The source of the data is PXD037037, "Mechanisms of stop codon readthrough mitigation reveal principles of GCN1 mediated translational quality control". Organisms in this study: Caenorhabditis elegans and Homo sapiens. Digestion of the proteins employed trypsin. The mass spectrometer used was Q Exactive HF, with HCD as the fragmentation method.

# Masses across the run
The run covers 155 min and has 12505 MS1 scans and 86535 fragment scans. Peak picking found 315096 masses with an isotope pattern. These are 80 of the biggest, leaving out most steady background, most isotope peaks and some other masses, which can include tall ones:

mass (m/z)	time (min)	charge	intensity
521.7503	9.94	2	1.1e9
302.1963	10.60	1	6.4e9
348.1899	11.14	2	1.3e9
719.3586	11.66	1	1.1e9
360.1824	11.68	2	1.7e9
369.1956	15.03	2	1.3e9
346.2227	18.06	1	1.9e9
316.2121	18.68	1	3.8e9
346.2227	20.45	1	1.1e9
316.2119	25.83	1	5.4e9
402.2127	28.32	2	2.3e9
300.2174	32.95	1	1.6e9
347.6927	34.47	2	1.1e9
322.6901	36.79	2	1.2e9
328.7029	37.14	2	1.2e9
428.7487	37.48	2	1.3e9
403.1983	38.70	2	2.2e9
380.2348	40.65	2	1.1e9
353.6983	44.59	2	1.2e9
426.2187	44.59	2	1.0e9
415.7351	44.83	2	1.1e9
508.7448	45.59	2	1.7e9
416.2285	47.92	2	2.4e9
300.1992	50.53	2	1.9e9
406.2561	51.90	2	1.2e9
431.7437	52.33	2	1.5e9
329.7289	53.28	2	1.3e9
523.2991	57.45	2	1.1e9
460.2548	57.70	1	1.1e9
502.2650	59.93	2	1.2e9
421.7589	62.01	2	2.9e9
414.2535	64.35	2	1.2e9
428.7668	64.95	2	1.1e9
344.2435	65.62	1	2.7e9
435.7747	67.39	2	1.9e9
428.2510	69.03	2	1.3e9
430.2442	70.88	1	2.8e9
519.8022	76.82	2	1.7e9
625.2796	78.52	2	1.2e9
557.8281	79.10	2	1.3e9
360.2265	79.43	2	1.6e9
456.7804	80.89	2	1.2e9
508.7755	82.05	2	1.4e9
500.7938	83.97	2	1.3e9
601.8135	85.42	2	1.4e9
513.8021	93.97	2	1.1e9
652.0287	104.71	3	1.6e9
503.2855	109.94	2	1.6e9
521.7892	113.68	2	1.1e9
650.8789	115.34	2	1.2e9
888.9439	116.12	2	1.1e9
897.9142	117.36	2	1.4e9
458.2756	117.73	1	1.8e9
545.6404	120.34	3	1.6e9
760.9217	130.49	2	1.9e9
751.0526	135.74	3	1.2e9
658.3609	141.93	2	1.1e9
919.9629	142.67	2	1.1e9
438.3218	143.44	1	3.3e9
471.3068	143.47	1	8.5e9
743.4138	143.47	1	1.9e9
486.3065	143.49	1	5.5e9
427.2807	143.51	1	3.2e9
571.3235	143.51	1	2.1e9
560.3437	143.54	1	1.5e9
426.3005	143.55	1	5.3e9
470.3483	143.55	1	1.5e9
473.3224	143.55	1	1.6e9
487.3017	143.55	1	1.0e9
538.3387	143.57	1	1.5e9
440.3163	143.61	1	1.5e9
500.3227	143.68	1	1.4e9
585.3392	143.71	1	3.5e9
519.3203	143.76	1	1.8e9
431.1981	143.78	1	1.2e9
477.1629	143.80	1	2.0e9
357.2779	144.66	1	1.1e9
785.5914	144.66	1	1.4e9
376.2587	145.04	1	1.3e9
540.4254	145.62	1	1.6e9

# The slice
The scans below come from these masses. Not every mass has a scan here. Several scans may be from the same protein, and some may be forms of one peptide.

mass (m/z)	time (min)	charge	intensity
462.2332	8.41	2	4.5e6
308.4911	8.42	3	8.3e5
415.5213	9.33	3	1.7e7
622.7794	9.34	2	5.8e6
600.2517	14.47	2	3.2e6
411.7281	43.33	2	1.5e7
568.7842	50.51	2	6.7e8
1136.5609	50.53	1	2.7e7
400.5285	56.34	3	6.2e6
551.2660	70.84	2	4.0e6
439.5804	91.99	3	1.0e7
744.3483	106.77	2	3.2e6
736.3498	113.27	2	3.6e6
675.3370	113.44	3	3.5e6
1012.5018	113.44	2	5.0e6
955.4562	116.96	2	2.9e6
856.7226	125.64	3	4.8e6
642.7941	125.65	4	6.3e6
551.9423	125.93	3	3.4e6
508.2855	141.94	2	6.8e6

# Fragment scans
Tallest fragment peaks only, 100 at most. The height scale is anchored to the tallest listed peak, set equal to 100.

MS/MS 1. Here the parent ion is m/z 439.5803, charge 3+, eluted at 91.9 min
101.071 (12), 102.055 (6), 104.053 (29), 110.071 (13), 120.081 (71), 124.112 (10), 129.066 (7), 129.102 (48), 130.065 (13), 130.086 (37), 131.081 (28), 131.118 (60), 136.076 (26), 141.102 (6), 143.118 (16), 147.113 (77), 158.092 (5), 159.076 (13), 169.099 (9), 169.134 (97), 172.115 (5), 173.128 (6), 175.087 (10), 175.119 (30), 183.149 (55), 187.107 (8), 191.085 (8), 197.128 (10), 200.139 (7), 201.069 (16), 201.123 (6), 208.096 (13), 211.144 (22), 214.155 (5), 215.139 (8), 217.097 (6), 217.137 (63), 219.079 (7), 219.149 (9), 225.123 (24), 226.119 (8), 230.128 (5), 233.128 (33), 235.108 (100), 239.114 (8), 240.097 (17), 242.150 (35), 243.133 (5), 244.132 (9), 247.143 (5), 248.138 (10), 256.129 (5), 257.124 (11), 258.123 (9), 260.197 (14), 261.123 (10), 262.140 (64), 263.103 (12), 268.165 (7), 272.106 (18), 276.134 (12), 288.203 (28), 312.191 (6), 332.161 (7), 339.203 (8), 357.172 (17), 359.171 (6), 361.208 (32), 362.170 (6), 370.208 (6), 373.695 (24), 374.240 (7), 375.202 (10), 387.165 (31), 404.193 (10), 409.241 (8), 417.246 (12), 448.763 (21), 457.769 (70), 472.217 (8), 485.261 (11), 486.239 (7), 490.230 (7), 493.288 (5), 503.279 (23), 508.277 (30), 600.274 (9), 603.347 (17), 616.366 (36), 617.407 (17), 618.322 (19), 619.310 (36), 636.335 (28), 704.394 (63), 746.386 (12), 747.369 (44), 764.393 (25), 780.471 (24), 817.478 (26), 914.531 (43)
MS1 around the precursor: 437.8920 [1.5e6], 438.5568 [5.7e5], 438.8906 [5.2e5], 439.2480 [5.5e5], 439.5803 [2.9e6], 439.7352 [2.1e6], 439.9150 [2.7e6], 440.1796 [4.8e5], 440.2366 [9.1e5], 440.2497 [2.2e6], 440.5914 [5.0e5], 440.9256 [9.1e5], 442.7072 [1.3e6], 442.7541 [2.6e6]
Possible identities:
  IMSAPLTK(cm)ELR 75%
  something unlisted 25%
From: Large ribosomal subunit protein uL24 (rpl-26, Q19869), if the peptide is right
Labelled peaks:
457.769	y7^2
217.137	a2
704.394	y5
914.531	y7
175.119	y1
104.053	immonium M
288.203	y2
817.478	y6
448.763	y7-18^2
603.347	y4
417.246	y3
409.241	y6^2
332.161	b3
312.191	int(PLT)
102.055	immonium E
493.288	y8^2
256.129	int(SAP)
158.092	y1-17

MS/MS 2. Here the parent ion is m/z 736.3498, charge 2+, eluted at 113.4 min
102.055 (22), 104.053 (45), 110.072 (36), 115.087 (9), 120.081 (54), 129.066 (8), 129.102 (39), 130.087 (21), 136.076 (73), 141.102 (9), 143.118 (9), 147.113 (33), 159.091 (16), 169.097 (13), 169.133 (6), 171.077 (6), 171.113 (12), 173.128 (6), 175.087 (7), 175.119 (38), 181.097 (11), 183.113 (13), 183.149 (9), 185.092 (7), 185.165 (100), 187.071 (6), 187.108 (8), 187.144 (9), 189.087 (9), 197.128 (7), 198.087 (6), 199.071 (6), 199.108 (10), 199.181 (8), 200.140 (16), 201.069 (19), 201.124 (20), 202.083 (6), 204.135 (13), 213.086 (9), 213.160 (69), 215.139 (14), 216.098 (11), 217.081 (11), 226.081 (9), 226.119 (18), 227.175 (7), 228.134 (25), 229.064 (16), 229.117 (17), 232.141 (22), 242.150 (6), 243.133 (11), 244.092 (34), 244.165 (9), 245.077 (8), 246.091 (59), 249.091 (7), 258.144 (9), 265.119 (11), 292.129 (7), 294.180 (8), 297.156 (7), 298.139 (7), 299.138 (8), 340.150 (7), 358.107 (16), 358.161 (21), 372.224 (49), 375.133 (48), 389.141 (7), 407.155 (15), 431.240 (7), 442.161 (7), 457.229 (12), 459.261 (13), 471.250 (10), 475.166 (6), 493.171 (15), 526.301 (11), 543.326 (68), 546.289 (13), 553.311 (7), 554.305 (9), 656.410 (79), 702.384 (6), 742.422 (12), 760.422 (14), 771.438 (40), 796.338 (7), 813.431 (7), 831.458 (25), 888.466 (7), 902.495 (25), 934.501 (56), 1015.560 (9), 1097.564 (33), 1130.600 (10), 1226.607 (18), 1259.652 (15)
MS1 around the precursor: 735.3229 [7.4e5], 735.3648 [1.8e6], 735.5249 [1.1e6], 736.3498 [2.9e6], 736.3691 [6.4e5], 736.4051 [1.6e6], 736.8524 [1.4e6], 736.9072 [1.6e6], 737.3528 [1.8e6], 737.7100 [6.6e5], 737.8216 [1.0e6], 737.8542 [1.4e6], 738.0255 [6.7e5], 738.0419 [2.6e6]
Possible identities:
  MNEYYDLPTIGR 99%
From: 3'-5' exonuclease crn-4 (crn-4, Q10905)
Labelled peaks:
656.410	y6
136.076	immonium Y
543.326	y5
246.091	b2
934.501	y8
375.133	b3
104.053	immonium M
771.438	y7
175.119	y1
1097.564	y9
102.055	immonium E
232.141	y2
1226.607	y10
358.107	b3-17
229.064	b2-17
407.155	int(NEY)
526.301	y5-17
442.161	int(YYD)

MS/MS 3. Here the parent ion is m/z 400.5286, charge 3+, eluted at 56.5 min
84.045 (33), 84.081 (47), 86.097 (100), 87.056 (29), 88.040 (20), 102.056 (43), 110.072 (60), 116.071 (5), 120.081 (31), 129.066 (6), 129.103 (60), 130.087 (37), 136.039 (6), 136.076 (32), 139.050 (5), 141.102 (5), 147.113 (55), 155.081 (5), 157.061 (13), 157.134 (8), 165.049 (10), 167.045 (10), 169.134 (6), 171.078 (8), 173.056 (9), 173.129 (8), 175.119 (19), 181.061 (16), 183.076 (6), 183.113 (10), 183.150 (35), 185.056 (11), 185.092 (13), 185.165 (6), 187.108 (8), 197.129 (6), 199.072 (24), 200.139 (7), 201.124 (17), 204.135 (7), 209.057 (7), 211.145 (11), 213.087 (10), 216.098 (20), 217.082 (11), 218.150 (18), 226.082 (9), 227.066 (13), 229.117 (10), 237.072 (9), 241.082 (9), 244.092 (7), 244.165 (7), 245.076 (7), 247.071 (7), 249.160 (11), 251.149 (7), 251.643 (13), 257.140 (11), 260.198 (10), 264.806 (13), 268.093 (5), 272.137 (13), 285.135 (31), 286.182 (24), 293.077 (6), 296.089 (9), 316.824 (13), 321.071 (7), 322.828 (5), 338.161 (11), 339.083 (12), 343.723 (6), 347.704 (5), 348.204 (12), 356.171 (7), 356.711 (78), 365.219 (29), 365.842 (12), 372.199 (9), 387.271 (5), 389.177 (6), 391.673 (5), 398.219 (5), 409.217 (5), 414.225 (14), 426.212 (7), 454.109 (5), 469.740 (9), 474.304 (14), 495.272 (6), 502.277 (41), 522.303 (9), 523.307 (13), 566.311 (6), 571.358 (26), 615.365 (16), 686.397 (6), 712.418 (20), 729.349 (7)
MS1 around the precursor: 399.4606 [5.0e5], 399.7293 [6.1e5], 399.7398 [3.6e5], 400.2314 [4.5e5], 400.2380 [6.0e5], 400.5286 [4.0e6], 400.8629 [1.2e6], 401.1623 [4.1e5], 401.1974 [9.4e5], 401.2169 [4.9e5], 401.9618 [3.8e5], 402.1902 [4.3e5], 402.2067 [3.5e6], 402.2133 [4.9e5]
Possible identities:
  NEEDPIHFAK 99%
From: 3'-5' exonuclease crn-4 (crn-4, Q10905)
Labelled peaks:
86.097	immonium L/I
356.711	y6^2
110.072	immonium H
129.103	y1-18
147.113	y1
84.081	immonium K-17
102.056	immonium E
502.277	y4
130.087	y1-17
84.045	immonium E-18
120.081	immonium F
87.056	a1
365.219	y3
216.098	a2
712.418	y6
88.040	immonium D
218.150	y2
201.124	y2-17
615.365	y5
414.225	y7^2
251.643	y4^2
227.066	b2-17
348.204	int(PIH)
183.113	y3^2
469.740	y8-18^2
226.082	b2-18
356.171	int(HFA)
200.139	y2-18
244.092	b2
566.311	int(PIHFA)
495.272	int(PIHF)
398.219	int(IHF)

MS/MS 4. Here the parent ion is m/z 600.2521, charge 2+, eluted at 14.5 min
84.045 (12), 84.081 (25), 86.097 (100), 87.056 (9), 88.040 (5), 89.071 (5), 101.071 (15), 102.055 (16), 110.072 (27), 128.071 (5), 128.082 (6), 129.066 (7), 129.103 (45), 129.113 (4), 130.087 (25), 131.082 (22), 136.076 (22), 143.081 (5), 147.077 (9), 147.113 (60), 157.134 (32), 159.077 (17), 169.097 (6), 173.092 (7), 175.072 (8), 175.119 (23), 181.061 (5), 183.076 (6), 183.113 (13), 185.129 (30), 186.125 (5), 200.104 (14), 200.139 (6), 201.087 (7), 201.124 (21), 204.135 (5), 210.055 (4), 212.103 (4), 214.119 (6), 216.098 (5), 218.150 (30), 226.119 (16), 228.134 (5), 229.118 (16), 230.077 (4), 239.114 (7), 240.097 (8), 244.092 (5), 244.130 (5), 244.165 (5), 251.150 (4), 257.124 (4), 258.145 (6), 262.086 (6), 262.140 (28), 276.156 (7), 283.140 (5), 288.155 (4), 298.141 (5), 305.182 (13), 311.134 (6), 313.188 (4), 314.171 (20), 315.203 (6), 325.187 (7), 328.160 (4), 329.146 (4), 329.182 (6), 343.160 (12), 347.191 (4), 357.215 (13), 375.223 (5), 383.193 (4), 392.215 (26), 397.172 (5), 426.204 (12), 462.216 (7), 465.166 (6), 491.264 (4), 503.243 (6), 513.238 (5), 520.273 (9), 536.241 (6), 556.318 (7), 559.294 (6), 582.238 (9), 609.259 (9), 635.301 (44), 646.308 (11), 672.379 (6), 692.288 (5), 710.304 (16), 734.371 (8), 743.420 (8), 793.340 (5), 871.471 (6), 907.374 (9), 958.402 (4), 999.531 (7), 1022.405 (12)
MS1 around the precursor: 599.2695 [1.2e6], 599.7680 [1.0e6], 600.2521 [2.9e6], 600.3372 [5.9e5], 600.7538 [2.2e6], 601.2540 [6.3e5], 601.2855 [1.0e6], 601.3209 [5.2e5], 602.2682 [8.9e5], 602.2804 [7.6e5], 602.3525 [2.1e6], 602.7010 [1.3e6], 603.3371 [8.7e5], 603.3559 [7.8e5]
Possible identities:
  LDNM(ox)TM(ox)DEAK 99%
From: ACB domain-containing protein (maa-1, Q9XTZ5)
Labelled peaks:
86.097	immonium L/I
147.113	y1
129.103	y1-18
218.150	y2
130.087	y1-17
84.081	immonium K-17
201.124	a2
102.055	immonium E
229.118	b2
710.304	y6
1022.405	y9-64
343.160	b3
84.045	immonium E-18
646.308	y6-64
87.056	immonium N
609.259	y5
462.216	y4
200.139	y2-18
329.182	y3-18
692.288	y6-18
793.340	y7-64
88.040	immonium D
347.191	y3

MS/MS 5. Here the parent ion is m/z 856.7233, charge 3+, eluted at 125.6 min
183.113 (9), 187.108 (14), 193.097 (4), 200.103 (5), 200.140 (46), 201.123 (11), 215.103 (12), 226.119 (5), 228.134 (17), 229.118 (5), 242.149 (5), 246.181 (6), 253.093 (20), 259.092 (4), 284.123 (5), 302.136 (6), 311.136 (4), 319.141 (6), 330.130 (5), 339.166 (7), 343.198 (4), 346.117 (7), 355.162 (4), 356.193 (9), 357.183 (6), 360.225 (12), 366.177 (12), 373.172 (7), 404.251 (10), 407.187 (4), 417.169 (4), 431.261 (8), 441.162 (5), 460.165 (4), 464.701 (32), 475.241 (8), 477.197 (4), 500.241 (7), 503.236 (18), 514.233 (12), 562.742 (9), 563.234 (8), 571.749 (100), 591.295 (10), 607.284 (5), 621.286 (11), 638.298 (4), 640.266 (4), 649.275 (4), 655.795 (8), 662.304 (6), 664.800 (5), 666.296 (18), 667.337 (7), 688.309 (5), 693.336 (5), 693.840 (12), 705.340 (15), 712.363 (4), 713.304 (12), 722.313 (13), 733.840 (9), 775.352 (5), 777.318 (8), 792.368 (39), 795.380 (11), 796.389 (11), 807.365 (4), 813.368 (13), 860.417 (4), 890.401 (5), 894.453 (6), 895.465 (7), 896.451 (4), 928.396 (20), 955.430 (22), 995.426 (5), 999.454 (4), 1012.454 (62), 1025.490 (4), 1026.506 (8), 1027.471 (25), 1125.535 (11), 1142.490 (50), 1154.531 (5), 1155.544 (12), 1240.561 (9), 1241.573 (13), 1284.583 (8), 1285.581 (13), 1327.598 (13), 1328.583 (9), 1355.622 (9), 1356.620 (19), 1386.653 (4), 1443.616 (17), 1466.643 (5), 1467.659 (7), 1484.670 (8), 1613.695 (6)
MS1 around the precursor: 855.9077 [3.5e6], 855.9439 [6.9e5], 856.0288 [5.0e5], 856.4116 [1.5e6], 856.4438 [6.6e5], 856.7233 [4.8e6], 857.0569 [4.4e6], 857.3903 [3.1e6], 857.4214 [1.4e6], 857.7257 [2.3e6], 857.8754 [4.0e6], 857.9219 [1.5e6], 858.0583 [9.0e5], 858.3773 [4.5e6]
Possible identities:
  DHLHYFDVDVSDLGYSNC(cam)ANVK 99%
From: Fungal lipase-type domain-containing protein (CELE_T21H3.1, H2KZV5)
Labelled peaks:
571.749	b9^2
1012.454	y9
1142.490	b9
792.368	y7
464.701	b7^2
1027.471	b8
955.430	y8
928.396	b7
253.093	b2
503.236	b4
666.296	b5
1443.616	b12
705.340	y6
187.108	int(VS)
1327.598	y12
722.313	b12^2
813.368	b6
366.177	b3
360.225	y3
215.103	int(DV)
713.304	b12-18^2
514.233	b8^2
621.286	b10^2
1125.535	y10
201.123	int(DL-28)
591.295	y5
562.742	b9-18^2
1328.583	b11
1240.561	y11
431.261	y4
655.795	b11-18^2
475.241	a4
1284.583	precursor^2
346.117	int(NC(cam)A)
373.172	int(SDLG)
302.136	int(DVS)
246.181	y2
284.123	int(DVS-18)
995.426	y9-17
229.118	int(DL)
664.800	b11^2
330.130	int(DVD)
688.309	y6-17
407.187	b6^2
477.197	int(FDVD)
807.365	b14^2
343.198	y3-17

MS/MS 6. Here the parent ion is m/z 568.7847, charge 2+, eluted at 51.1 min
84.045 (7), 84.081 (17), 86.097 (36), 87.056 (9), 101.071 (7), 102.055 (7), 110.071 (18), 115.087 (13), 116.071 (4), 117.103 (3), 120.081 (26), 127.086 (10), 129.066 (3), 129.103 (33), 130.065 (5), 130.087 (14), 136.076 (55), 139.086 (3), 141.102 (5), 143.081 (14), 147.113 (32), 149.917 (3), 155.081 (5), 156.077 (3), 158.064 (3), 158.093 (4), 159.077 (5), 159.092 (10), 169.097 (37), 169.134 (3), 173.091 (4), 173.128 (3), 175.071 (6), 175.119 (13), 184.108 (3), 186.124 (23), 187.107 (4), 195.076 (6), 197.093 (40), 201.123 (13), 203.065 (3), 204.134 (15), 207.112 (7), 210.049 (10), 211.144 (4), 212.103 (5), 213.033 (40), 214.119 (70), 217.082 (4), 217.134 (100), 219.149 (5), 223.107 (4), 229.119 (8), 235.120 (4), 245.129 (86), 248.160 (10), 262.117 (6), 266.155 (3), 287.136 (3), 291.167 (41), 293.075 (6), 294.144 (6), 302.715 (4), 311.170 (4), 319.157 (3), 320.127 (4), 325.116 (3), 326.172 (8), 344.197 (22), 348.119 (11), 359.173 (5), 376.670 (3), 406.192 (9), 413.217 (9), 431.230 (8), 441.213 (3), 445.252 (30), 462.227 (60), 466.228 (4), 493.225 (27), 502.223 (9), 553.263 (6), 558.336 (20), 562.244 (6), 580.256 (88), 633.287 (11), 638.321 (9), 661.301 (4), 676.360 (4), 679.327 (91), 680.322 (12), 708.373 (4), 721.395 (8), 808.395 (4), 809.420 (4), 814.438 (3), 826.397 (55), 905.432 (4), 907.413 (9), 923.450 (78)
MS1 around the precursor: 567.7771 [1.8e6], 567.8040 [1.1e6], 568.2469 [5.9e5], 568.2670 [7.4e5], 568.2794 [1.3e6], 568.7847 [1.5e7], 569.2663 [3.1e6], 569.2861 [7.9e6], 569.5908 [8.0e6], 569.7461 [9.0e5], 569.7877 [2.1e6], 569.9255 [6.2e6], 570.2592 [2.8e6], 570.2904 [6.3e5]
Possible identities:
  VNPFVSSDSGK 99%
From: Large ribosomal subunit protein uL24 (rpl-26, Q19869)
Labelled peaks:
217.134	int(PF-28)
679.327	y7
580.256	y6
245.129	int(PF)
923.450	y9
214.119	b2
462.227	y9^2
826.397	y8
291.167	y3
197.093	b2-17
129.103	y1-18
147.113	y1
493.225	y5
120.081	immonium F
186.124	a2
344.197	int(PFV)
84.081	immonium K-17
204.134	y2
130.087	y1-17
633.287	int(PFVSSD)
406.192	y4
87.056	immonium N
431.230	int(PFVS)
294.144	b3-17
175.071	int(SS)
562.244	y6-18
359.173	int(NPF)
212.103	int(NP)
905.432	y9-18
311.170	b3
187.107	y2-17
184.108	int(NP-28)
203.065	int(SD)
441.213	b4-17

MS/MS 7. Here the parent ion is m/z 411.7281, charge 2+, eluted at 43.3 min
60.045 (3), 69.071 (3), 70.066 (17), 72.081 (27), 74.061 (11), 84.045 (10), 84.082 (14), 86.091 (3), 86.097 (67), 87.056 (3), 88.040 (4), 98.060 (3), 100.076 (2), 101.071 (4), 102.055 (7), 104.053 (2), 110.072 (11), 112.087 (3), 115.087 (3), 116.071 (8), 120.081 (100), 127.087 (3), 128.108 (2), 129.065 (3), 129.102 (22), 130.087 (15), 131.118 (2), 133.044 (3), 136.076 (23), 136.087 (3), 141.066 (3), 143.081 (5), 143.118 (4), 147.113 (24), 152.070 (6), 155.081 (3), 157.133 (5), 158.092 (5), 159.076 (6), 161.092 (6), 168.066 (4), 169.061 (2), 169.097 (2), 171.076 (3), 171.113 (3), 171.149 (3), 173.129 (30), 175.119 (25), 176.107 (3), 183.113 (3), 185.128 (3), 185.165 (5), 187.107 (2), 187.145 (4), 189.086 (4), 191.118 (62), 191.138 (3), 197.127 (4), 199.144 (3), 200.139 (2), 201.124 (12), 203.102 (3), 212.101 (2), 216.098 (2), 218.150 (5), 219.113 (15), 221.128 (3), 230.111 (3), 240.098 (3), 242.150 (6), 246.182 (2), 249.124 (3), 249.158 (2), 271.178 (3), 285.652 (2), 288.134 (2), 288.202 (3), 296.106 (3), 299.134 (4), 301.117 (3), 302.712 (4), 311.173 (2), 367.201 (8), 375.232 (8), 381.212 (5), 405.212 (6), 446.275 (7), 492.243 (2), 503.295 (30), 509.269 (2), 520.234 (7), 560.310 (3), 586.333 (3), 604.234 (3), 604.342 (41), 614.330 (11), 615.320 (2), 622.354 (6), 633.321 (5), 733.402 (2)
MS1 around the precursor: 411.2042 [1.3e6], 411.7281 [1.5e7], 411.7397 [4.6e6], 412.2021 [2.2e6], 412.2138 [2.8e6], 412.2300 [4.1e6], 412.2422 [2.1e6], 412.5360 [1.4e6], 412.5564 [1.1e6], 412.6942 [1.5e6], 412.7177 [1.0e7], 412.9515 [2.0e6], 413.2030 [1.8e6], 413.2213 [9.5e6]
Possible identities:
  AFTGASIR 99%
From: Fungal lipase-type domain-containing protein (CELE_T21H3.1, H2KZV5)
Labelled peaks:
120.081	immonium F
86.097	immonium L/I
191.118	a2
604.342	y6
173.129	int(SI-28)
503.295	y5
175.119	y1
219.113	b2
201.124	int(SI)
74.061	immonium T
375.232	y3
367.201	y7-18^2
446.275	y4
159.076	int(TG)
158.092	y1-17
101.071	int(GA-28)
221.128	int(FT-28)
271.178	y2-17
586.333	y6-18
288.202	y2
112.087	immonium R-17
141.066	int(TG-18)
183.113	int(SI-18)
129.065	int(GA)
249.124	int(FT)
60.045	immonium S
216.098	int(GAS)
733.402	y7-18

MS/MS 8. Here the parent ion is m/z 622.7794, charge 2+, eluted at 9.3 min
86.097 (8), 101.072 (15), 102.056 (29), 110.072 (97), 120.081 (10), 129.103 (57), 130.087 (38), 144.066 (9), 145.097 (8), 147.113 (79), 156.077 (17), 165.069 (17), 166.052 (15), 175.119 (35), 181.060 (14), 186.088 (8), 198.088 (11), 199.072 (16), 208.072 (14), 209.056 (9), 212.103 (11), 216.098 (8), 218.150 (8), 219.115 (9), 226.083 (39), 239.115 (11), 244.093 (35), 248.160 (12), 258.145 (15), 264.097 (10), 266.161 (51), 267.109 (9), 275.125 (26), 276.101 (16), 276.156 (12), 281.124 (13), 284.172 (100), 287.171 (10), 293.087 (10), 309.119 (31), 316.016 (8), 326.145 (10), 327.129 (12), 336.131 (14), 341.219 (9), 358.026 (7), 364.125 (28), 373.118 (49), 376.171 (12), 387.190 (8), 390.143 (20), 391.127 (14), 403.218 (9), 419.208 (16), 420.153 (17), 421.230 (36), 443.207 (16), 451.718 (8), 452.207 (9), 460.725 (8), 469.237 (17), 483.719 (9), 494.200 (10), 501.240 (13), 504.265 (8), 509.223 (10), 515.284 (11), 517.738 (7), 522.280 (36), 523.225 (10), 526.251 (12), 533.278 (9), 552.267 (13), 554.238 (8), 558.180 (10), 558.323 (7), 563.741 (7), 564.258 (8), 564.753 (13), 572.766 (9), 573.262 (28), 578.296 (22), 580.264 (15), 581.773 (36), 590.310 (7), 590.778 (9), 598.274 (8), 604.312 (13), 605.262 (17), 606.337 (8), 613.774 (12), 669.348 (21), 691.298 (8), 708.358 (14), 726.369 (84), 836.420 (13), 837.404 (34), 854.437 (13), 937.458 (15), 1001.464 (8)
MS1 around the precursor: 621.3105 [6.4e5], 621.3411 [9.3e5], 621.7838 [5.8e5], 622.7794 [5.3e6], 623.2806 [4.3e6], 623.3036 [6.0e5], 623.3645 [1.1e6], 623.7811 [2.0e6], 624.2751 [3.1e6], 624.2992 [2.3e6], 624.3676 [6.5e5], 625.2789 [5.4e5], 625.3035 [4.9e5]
Possible identities:
  ENM(ox)QGFTHHK 99%
From: Fungal lipase-type domain-containing protein (CELE_T21H3.1, H2KZV5)
Labelled peaks:
284.172	y2
110.072	immonium H
726.369	y6
147.113	y1
129.103	y1-18
266.161	y2-18
373.118	b3-18
226.083	b2-18
130.087	y1-17
421.230	y3
522.280	y4
244.093	b2
837.404	y7-17
102.056	a1
275.125	int(HH)
669.348	y5
390.143	int(NM(ox)Q)
469.237	y8-64^2
443.207	int(GFTH)
276.101	int(M(ox)Q)
419.208	y7-17^2
101.072	immonium Q
708.358	y6-18
391.127	b3
854.437	y7
501.240	y8^2
836.420	y7-18
613.774	precursor-18^2
327.129	b3-64
376.171	int(THH)
239.115	int(TH)
120.081	immonium F
403.218	y3-18
590.778	precursor-64^2
1001.464	y8
186.088	int(QG)
504.265	y4-18
216.098	a2

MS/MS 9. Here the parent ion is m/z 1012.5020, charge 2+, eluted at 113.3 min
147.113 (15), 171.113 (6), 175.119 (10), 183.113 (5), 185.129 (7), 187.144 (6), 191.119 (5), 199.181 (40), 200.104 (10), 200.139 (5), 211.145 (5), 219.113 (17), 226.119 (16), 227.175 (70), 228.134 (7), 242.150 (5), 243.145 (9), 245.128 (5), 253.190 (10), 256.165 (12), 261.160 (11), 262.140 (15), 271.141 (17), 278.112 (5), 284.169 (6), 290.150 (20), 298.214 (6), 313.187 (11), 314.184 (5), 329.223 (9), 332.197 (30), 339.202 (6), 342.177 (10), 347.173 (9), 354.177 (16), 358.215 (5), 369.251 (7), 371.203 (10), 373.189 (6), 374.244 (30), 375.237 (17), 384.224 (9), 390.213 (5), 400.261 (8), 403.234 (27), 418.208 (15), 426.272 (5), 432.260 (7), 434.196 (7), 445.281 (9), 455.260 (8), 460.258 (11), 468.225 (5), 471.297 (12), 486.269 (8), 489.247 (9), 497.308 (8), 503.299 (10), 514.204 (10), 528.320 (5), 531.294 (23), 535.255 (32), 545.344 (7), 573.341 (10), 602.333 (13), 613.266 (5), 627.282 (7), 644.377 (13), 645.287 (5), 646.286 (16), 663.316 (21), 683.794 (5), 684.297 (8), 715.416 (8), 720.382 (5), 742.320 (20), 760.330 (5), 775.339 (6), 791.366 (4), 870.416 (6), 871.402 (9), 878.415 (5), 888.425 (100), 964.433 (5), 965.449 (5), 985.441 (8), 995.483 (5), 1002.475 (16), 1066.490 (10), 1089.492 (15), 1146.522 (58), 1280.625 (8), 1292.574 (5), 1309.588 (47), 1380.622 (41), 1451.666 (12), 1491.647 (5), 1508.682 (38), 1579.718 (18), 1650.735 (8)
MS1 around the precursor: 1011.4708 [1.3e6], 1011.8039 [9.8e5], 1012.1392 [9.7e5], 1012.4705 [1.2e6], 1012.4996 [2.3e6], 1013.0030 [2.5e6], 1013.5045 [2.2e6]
Possible identities:
  ILFAAGAAYGSNPQQC(cam)LDK 99%
From: Fungal lipase-type domain-containing protein (CELE_T21H3.1, H2KZV5)
Labelled peaks:
888.425	y7
227.175	b2
1146.522	y10
1309.588	y11
1380.622	y12
199.181	a2
1508.682	y14
535.255	y4
374.244	b3
332.197	int(LFA)
403.234	int(LFAA)
663.316	y5
290.150	int(FAA)
742.320	int(PQQC(cam)LD)
1579.718	y15
219.113	int(FA)
271.141	int(AAGA)
354.177	int(PQQ)
1002.475	y8
646.286	y5-17
226.119	int(PQ)
147.113	y1
262.140	y2
1089.492	y9
644.377	b7
1451.666	y13
261.160	int(LF)
200.104	int(AAG)
573.341	b6
445.281	b4
871.402	y7-17
347.173	int(FAAG)
715.416	b8
985.441	y8-17
545.344	a6
870.416	y7-18
191.119	int(FA-28)
1491.647	y14-17
791.366	y6

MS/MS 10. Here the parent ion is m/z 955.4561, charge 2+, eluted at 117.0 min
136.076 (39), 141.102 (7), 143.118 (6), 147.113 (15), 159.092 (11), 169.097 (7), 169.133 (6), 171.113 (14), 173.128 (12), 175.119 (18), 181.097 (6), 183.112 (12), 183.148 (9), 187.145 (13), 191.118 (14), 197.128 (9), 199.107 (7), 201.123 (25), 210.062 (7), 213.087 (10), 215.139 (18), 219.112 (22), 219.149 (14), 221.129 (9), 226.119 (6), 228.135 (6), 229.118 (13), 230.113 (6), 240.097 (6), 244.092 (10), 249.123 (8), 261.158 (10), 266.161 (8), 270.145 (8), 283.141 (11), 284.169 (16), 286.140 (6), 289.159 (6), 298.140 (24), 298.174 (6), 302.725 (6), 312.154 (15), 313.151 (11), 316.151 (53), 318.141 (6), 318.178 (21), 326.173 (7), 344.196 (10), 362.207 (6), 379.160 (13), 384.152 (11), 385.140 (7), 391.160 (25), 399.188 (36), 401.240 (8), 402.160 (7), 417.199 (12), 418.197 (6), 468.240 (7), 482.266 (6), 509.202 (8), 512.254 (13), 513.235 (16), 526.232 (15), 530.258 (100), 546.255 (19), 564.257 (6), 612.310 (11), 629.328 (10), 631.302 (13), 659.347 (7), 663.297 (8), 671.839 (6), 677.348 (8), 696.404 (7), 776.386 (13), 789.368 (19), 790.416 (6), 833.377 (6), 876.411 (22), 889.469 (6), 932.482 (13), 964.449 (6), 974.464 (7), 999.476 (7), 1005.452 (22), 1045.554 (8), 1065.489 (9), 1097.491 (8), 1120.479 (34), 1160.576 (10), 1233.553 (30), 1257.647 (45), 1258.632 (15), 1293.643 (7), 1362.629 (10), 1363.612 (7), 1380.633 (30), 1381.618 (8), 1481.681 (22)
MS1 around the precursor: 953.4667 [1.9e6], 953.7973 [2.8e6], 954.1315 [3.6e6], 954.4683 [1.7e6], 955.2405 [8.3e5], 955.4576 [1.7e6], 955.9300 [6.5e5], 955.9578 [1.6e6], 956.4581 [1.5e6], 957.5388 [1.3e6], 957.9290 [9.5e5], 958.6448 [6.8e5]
Possible identities:
  ISDLTFLDESGTTPDGNK 99%
From: Autophagy-related protein 11 C-terminal domain-containing protein (epg-7, Q22342)
Labelled peaks:
530.258	y5
316.151	b3
1120.479	y11
1380.633	b13
1233.553	y12
201.123	b2
298.140	b3-18
876.411	y9
1481.681	y14
1005.452	y10
318.178	y3
789.368	y8
513.235	y5-17
147.113	y1
512.254	y5-18
631.302	y6
183.112	b2-18
417.199	int(SDLT)
173.128	a2
384.152	int(PDGN)
344.196	int(LTF-18)
261.158	y2
1362.629	b13-18
677.348	b6
1363.612	y13-17
659.347	b6-18
362.207	int(LTF)

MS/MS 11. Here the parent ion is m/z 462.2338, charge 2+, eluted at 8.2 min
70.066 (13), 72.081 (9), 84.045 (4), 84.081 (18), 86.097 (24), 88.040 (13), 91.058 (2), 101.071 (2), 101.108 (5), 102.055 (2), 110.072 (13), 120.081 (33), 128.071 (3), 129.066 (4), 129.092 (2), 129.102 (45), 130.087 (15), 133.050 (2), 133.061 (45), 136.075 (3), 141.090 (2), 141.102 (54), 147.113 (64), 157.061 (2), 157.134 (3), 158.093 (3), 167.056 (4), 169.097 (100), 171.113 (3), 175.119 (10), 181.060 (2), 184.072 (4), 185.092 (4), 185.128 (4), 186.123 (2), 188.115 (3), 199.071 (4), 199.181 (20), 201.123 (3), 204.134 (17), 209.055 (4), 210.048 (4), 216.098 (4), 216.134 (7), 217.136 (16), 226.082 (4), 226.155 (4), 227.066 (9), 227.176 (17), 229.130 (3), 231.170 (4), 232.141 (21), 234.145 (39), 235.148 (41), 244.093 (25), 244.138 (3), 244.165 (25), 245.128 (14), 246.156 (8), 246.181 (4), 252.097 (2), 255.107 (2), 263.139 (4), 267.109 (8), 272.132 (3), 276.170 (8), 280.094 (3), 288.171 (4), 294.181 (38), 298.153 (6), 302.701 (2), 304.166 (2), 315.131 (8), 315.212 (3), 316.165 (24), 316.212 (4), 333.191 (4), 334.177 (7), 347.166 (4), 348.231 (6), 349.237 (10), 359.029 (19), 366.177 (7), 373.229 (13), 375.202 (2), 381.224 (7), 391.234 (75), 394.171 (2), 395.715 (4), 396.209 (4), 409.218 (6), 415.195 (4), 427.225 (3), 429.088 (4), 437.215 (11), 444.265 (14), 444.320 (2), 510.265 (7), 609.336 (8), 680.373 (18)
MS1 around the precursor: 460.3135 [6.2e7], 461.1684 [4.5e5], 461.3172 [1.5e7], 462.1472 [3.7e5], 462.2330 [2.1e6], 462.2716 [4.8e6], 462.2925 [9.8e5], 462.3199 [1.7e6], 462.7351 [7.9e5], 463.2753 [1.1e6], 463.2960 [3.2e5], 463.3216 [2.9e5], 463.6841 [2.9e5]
Possible identities:
  DQAVEHPK 99%
From: ACB domain-containing protein (maa-1, Q9XTZ5)
Labelled peaks:
147.113	y1
129.102	y1-18
244.093	b2
244.165	y2
680.373	y6
84.081	immonium K-17
130.087	y1-17
110.072	immonium H
88.040	a1
70.066	immonium P
437.215	int(AVEH)
227.066	b2-17
72.081	immonium V
609.336	y5
315.131	b3
366.177	int(VEH)
510.265	y4
381.224	y3
101.108	immonium K
395.715	y7-18^2
226.082	b2-18
396.209	y7-17^2
226.155	y2-18
84.045	immonium E-18
216.098	a2
102.055	immonium E
101.071	immonium Q

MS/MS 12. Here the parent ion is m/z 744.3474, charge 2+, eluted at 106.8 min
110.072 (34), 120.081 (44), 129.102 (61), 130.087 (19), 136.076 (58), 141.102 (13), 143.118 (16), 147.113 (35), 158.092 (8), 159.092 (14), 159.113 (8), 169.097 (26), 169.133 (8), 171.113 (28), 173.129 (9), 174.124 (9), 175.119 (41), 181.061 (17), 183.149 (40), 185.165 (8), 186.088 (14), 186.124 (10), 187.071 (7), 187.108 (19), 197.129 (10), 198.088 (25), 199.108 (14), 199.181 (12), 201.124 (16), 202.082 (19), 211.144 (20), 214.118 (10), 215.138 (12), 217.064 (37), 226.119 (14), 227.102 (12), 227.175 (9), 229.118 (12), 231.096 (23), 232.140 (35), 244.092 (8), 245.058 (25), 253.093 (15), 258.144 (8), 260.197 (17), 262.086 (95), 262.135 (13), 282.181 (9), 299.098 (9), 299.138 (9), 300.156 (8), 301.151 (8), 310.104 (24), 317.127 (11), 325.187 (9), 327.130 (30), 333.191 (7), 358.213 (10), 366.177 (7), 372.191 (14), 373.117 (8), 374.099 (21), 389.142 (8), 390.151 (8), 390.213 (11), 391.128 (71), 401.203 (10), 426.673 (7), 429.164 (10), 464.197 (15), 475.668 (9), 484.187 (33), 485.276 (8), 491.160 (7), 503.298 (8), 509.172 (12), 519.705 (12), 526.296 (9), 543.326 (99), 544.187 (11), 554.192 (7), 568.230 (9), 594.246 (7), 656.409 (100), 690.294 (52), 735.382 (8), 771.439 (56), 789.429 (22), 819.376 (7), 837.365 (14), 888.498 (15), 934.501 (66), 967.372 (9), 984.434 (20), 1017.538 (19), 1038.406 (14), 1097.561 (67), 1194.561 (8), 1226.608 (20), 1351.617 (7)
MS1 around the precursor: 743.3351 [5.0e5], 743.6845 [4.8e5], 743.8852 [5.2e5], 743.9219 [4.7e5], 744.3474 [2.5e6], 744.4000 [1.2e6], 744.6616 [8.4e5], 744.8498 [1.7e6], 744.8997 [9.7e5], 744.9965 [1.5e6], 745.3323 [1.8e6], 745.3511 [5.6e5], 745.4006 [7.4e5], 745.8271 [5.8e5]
Relative to scan 2, the neutral mass is about 16.00 Da heavier. Recurring here: that scan's y1, y2, y5, y6, y7, y8, y9 and y10. Shifted by that mass: scan 2's b2 to 262.086, b3 to 391.128.
Possible identities:
  M(ox)NEYYDLPTIGR 99%
From: 3'-5' exonuclease crn-4 (crn-4, Q10905)
Labelled peaks:
656.409	y6
543.326	y5
262.086	b2
391.128	b3
1097.561	y9
934.501	y8
136.076	immonium Y
771.439	y7
175.119	y1
232.140	y2
327.130	b3-64
245.058	b2-17
198.088	b2-64
374.099	b3-17
1226.608	y10
526.296	y5-17
158.092	y1-17
373.117	b3-18
554.192	b4

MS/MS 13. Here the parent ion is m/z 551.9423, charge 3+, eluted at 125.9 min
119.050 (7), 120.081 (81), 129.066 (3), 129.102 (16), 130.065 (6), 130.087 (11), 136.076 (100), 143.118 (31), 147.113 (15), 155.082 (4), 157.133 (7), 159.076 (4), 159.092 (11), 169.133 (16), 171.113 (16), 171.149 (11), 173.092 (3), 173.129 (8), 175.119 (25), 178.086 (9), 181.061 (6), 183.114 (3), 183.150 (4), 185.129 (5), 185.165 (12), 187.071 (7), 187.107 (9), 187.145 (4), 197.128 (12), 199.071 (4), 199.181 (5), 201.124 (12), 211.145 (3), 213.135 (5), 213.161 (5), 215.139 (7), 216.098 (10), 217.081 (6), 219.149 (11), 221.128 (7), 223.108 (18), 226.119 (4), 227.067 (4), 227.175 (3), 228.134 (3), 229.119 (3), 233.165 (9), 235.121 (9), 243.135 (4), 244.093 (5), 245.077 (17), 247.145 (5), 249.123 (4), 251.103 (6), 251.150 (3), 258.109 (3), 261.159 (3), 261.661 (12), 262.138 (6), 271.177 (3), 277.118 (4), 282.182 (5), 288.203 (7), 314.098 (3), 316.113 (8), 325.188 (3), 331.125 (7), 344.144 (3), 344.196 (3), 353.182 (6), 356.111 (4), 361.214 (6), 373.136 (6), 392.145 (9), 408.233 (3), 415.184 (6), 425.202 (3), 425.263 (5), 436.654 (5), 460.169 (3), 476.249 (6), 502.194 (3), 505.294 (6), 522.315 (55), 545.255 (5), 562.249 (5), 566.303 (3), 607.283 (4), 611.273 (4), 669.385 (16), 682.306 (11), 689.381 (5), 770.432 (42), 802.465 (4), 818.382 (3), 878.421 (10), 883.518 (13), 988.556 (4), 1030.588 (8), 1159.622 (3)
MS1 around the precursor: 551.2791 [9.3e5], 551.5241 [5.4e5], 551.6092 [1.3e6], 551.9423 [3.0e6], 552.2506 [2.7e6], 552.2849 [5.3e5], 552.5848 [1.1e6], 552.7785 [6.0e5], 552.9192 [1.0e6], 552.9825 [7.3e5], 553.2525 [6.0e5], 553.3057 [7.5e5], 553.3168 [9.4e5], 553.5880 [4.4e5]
Possible identities: no reliable match

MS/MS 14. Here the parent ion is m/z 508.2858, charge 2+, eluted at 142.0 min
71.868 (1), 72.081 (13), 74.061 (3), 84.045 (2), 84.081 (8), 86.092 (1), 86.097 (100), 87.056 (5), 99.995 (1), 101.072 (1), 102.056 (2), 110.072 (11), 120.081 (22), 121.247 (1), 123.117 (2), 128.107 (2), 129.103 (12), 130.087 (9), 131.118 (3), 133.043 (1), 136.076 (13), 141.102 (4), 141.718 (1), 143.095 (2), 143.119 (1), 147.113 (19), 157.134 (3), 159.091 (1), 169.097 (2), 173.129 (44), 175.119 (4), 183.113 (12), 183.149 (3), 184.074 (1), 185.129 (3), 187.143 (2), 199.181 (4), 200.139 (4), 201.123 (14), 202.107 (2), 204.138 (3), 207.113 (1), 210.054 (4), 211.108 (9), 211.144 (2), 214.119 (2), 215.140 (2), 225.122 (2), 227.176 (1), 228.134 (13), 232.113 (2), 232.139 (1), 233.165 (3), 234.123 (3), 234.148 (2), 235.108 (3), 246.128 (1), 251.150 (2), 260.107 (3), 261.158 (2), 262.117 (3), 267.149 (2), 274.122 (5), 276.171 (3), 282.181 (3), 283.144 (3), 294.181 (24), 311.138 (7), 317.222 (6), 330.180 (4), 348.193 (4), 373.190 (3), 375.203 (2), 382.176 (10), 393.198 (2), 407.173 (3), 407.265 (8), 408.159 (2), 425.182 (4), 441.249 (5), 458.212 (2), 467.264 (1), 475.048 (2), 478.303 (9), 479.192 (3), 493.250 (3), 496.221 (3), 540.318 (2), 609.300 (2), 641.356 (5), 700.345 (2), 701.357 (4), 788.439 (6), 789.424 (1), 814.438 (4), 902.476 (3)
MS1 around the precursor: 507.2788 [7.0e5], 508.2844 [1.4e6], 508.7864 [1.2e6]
Possible identities:
  LNFYALFK 99%
From: ACB domain-containing protein (maa-1, Q9XTZ5)
Labelled peaks:
86.097	immonium L/I
294.181	y2
120.081	immonium F
147.113	y1
228.134	b2
136.076	immonium Y
129.103	y1-18
382.176	int(FYA)
478.303	y4
130.087	y1-17
211.108	b2-17
407.265	y3
84.081	immonium K-17
311.138	int(FY)
788.439	y6
87.056	immonium N
425.182	int(NFY)
200.139	a2
348.193	int(YAL)
233.165	int(LF-28)
234.123	int(NF-28)
496.221	int(NFYA)
157.134	int(AL-28)
262.117	int(NF)
283.144	int(FY-28)
185.129	int(AL)
235.108	int(YA)
902.476	y7
276.171	y2-18
261.158	int(LF)
375.203	b3
609.300	b5
207.113	int(YA-28)

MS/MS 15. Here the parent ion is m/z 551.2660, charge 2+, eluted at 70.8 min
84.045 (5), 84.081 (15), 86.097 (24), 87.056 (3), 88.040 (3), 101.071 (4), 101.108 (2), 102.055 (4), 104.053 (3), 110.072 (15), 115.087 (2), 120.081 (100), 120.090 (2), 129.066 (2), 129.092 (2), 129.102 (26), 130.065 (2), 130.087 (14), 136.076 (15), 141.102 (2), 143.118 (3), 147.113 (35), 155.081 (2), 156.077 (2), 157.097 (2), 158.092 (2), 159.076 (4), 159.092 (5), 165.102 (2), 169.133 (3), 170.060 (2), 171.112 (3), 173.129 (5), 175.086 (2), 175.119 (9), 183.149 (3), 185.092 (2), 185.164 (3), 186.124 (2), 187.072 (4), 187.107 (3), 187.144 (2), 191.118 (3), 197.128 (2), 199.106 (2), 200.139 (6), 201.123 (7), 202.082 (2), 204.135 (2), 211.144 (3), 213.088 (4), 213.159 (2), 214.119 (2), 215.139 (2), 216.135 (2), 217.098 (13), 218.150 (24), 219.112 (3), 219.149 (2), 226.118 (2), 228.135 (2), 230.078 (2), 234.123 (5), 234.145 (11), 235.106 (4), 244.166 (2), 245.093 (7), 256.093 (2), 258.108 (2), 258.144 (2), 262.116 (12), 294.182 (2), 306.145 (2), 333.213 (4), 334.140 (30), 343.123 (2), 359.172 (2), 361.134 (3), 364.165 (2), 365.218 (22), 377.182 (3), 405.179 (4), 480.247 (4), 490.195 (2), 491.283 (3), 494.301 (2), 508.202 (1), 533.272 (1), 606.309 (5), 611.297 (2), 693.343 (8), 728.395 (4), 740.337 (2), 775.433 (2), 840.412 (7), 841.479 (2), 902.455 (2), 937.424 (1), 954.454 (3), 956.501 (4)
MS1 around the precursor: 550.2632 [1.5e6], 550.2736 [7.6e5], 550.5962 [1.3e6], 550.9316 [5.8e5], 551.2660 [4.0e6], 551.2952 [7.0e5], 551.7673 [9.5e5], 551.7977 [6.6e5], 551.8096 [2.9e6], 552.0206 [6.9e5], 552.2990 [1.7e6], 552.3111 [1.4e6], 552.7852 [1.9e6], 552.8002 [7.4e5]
Possible identities:
  FNFSDSAVSK 99%
From: Methyltransferase FkbM domain-containing protein (CELE_R09H10.2, Q21881)
Labelled peaks:
120.081	immonium F
147.113	y1
129.102	y1-18
84.081	immonium K-17
130.087	y1-17
262.116	b2
234.145	y2
693.343	y7
245.093	b2-17
840.412	y8
234.123	a2
606.309	y6
333.213	y3
88.040	immonium D
954.454	y9
491.283	y5
361.134	int(SDSA)
87.056	immonium N
258.144	int(SAV)
216.135	y2-18
101.108	immonium K

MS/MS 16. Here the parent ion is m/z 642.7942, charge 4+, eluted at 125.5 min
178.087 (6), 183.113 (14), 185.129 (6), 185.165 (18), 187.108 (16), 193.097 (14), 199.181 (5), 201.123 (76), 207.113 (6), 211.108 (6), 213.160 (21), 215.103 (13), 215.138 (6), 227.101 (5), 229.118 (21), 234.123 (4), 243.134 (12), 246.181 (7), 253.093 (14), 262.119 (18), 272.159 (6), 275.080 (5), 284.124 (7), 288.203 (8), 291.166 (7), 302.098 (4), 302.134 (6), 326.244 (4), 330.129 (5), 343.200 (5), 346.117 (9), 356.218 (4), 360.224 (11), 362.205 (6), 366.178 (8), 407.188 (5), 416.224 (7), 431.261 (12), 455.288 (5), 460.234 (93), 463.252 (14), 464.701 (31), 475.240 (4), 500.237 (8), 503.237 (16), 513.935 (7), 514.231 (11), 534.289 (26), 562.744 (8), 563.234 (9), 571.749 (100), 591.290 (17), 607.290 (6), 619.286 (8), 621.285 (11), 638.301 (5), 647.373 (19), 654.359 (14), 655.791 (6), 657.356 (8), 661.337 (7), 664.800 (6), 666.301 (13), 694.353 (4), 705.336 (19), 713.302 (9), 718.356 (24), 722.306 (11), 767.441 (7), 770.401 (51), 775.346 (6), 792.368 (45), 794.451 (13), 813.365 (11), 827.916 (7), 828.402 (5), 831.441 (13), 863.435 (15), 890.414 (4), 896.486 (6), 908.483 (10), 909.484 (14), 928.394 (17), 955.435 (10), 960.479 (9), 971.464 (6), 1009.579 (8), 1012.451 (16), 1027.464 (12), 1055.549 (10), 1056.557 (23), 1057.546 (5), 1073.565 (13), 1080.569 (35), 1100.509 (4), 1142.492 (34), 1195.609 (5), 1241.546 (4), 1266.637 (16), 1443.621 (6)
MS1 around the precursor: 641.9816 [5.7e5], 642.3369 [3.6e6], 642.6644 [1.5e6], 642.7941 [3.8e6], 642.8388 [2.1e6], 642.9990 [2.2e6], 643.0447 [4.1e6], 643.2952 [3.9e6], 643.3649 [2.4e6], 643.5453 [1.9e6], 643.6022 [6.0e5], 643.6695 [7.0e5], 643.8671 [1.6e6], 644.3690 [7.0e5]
The same neutral mass as scan 5, in a different charge state and at about the same time. Shared peaks include scan 5's y2, y3, y4, y5, y6, y7, y8 and y9.
Possible identities:
  DHLHYFDVDVSDLGYSNC(cam)ANVK 99%
From: Fungal lipase-type domain-containing protein (CELE_T21H3.1, H2KZV5)
Labelled peaks:
571.749	b9^2
792.368	y7
1142.492	b9
464.701	b7^2
705.336	y6
591.290	y5
928.394	b7
1012.451	y9
503.237	b4
253.093	b2
666.301	b5
1027.464	b8
431.261	y4
722.306	b12^2
360.224	y3
621.285	b10^2
514.231	b8^2
813.365	b6
955.435	y8
346.117	int(NC(cam)A)
713.302	b18^3
366.178	b3
562.744	b9-18^2
284.124	int(DVS-18)
246.181	y2
302.134	int(DVS)
664.800	b11^2
655.791	b11-18^2
1443.621	b12
775.346	y7-17
343.200	y3-17
638.301	a5
330.129	int(DVD)
407.188	b6^2
475.240	a4
Likely also present: EVFNFLATAGSK (2+), giving b2 229.118, y3 291.166, y4 362.205, y5 463.252, y6 534.289, y7 647.373, y9 908.483, y10 1055.549

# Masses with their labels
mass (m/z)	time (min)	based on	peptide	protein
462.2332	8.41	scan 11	DQAVEHPK	maa-1
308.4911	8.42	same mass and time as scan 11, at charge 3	DQAVEHPK	maa-1
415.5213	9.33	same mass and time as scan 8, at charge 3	ENM(ox)QGFTHHK	Fungal lipase-type domain-containing protein (H2KZV5)
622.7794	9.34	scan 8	ENM(ox)QGFTHHK	Fungal lipase-type domain-containing protein (H2KZV5)
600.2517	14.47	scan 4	LDNM(ox)TM(ox)DEAK	maa-1
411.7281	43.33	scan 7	AFTGASIR	Fungal lipase-type domain-containing protein (H2KZV5)
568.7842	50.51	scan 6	VNPFVSSDSGK	rpl-26
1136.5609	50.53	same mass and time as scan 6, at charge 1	VNPFVSSDSGK	rpl-26
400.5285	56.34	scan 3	NEEDPIHFAK	crn-4
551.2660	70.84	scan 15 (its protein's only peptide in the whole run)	FNFSDSAVSK	Methyltransferase FkbM domain-containing protein (Q21881) (rests on one peptide)
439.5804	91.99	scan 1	IMSAPLTK(cm)ELR (uncertain)	rpl-26, if the peptide is right
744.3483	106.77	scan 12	M(ox)NEYYDLPTIGR	crn-4
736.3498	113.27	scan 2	MNEYYDLPTIGR	crn-4
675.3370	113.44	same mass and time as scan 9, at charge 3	ILFAAGAAYGSNPQQC(cam)LDK	Fungal lipase-type domain-containing protein (H2KZV5)
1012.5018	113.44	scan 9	ILFAAGAAYGSNPQQC(cam)LDK	Fungal lipase-type domain-containing protein (H2KZV5)
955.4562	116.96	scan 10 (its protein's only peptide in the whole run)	ISDLTFLDESGTTPDGNK	epg-7 (rests on one peptide)
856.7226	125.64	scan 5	DHLHYFDVDVSDLGYSNC(cam)ANVK	Fungal lipase-type domain-containing protein (H2KZV5)
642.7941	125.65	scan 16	DHLHYFDVDVSDLGYSNC(cam)ANVK	Fungal lipase-type domain-containing protein (H2KZV5)
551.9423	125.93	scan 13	unassigned	-
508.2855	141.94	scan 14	LNFYALFK	maa-1

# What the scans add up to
- Scans 2, 3 and 12: 2 peptides of 3'-5' exonuclease crn-4 (crn-4, Q10905). These scans cover residues 166-177 and 284-293 of its 298 residues.
- Scans 4, 11 and 14: 3 peptides of ACB domain-containing protein (maa-1, Q9XTZ5). These scans cover residues 28-35, 64-73 and 119-126 of its 266 residues.
- Scans 5, 7, 8, 9 and 16: 4 peptides of Fungal lipase-type domain-containing protein (CELE_T21H3.1, H2KZV5). These scans cover residues 45-71, 237-246 and 283-304 of its 305 residues.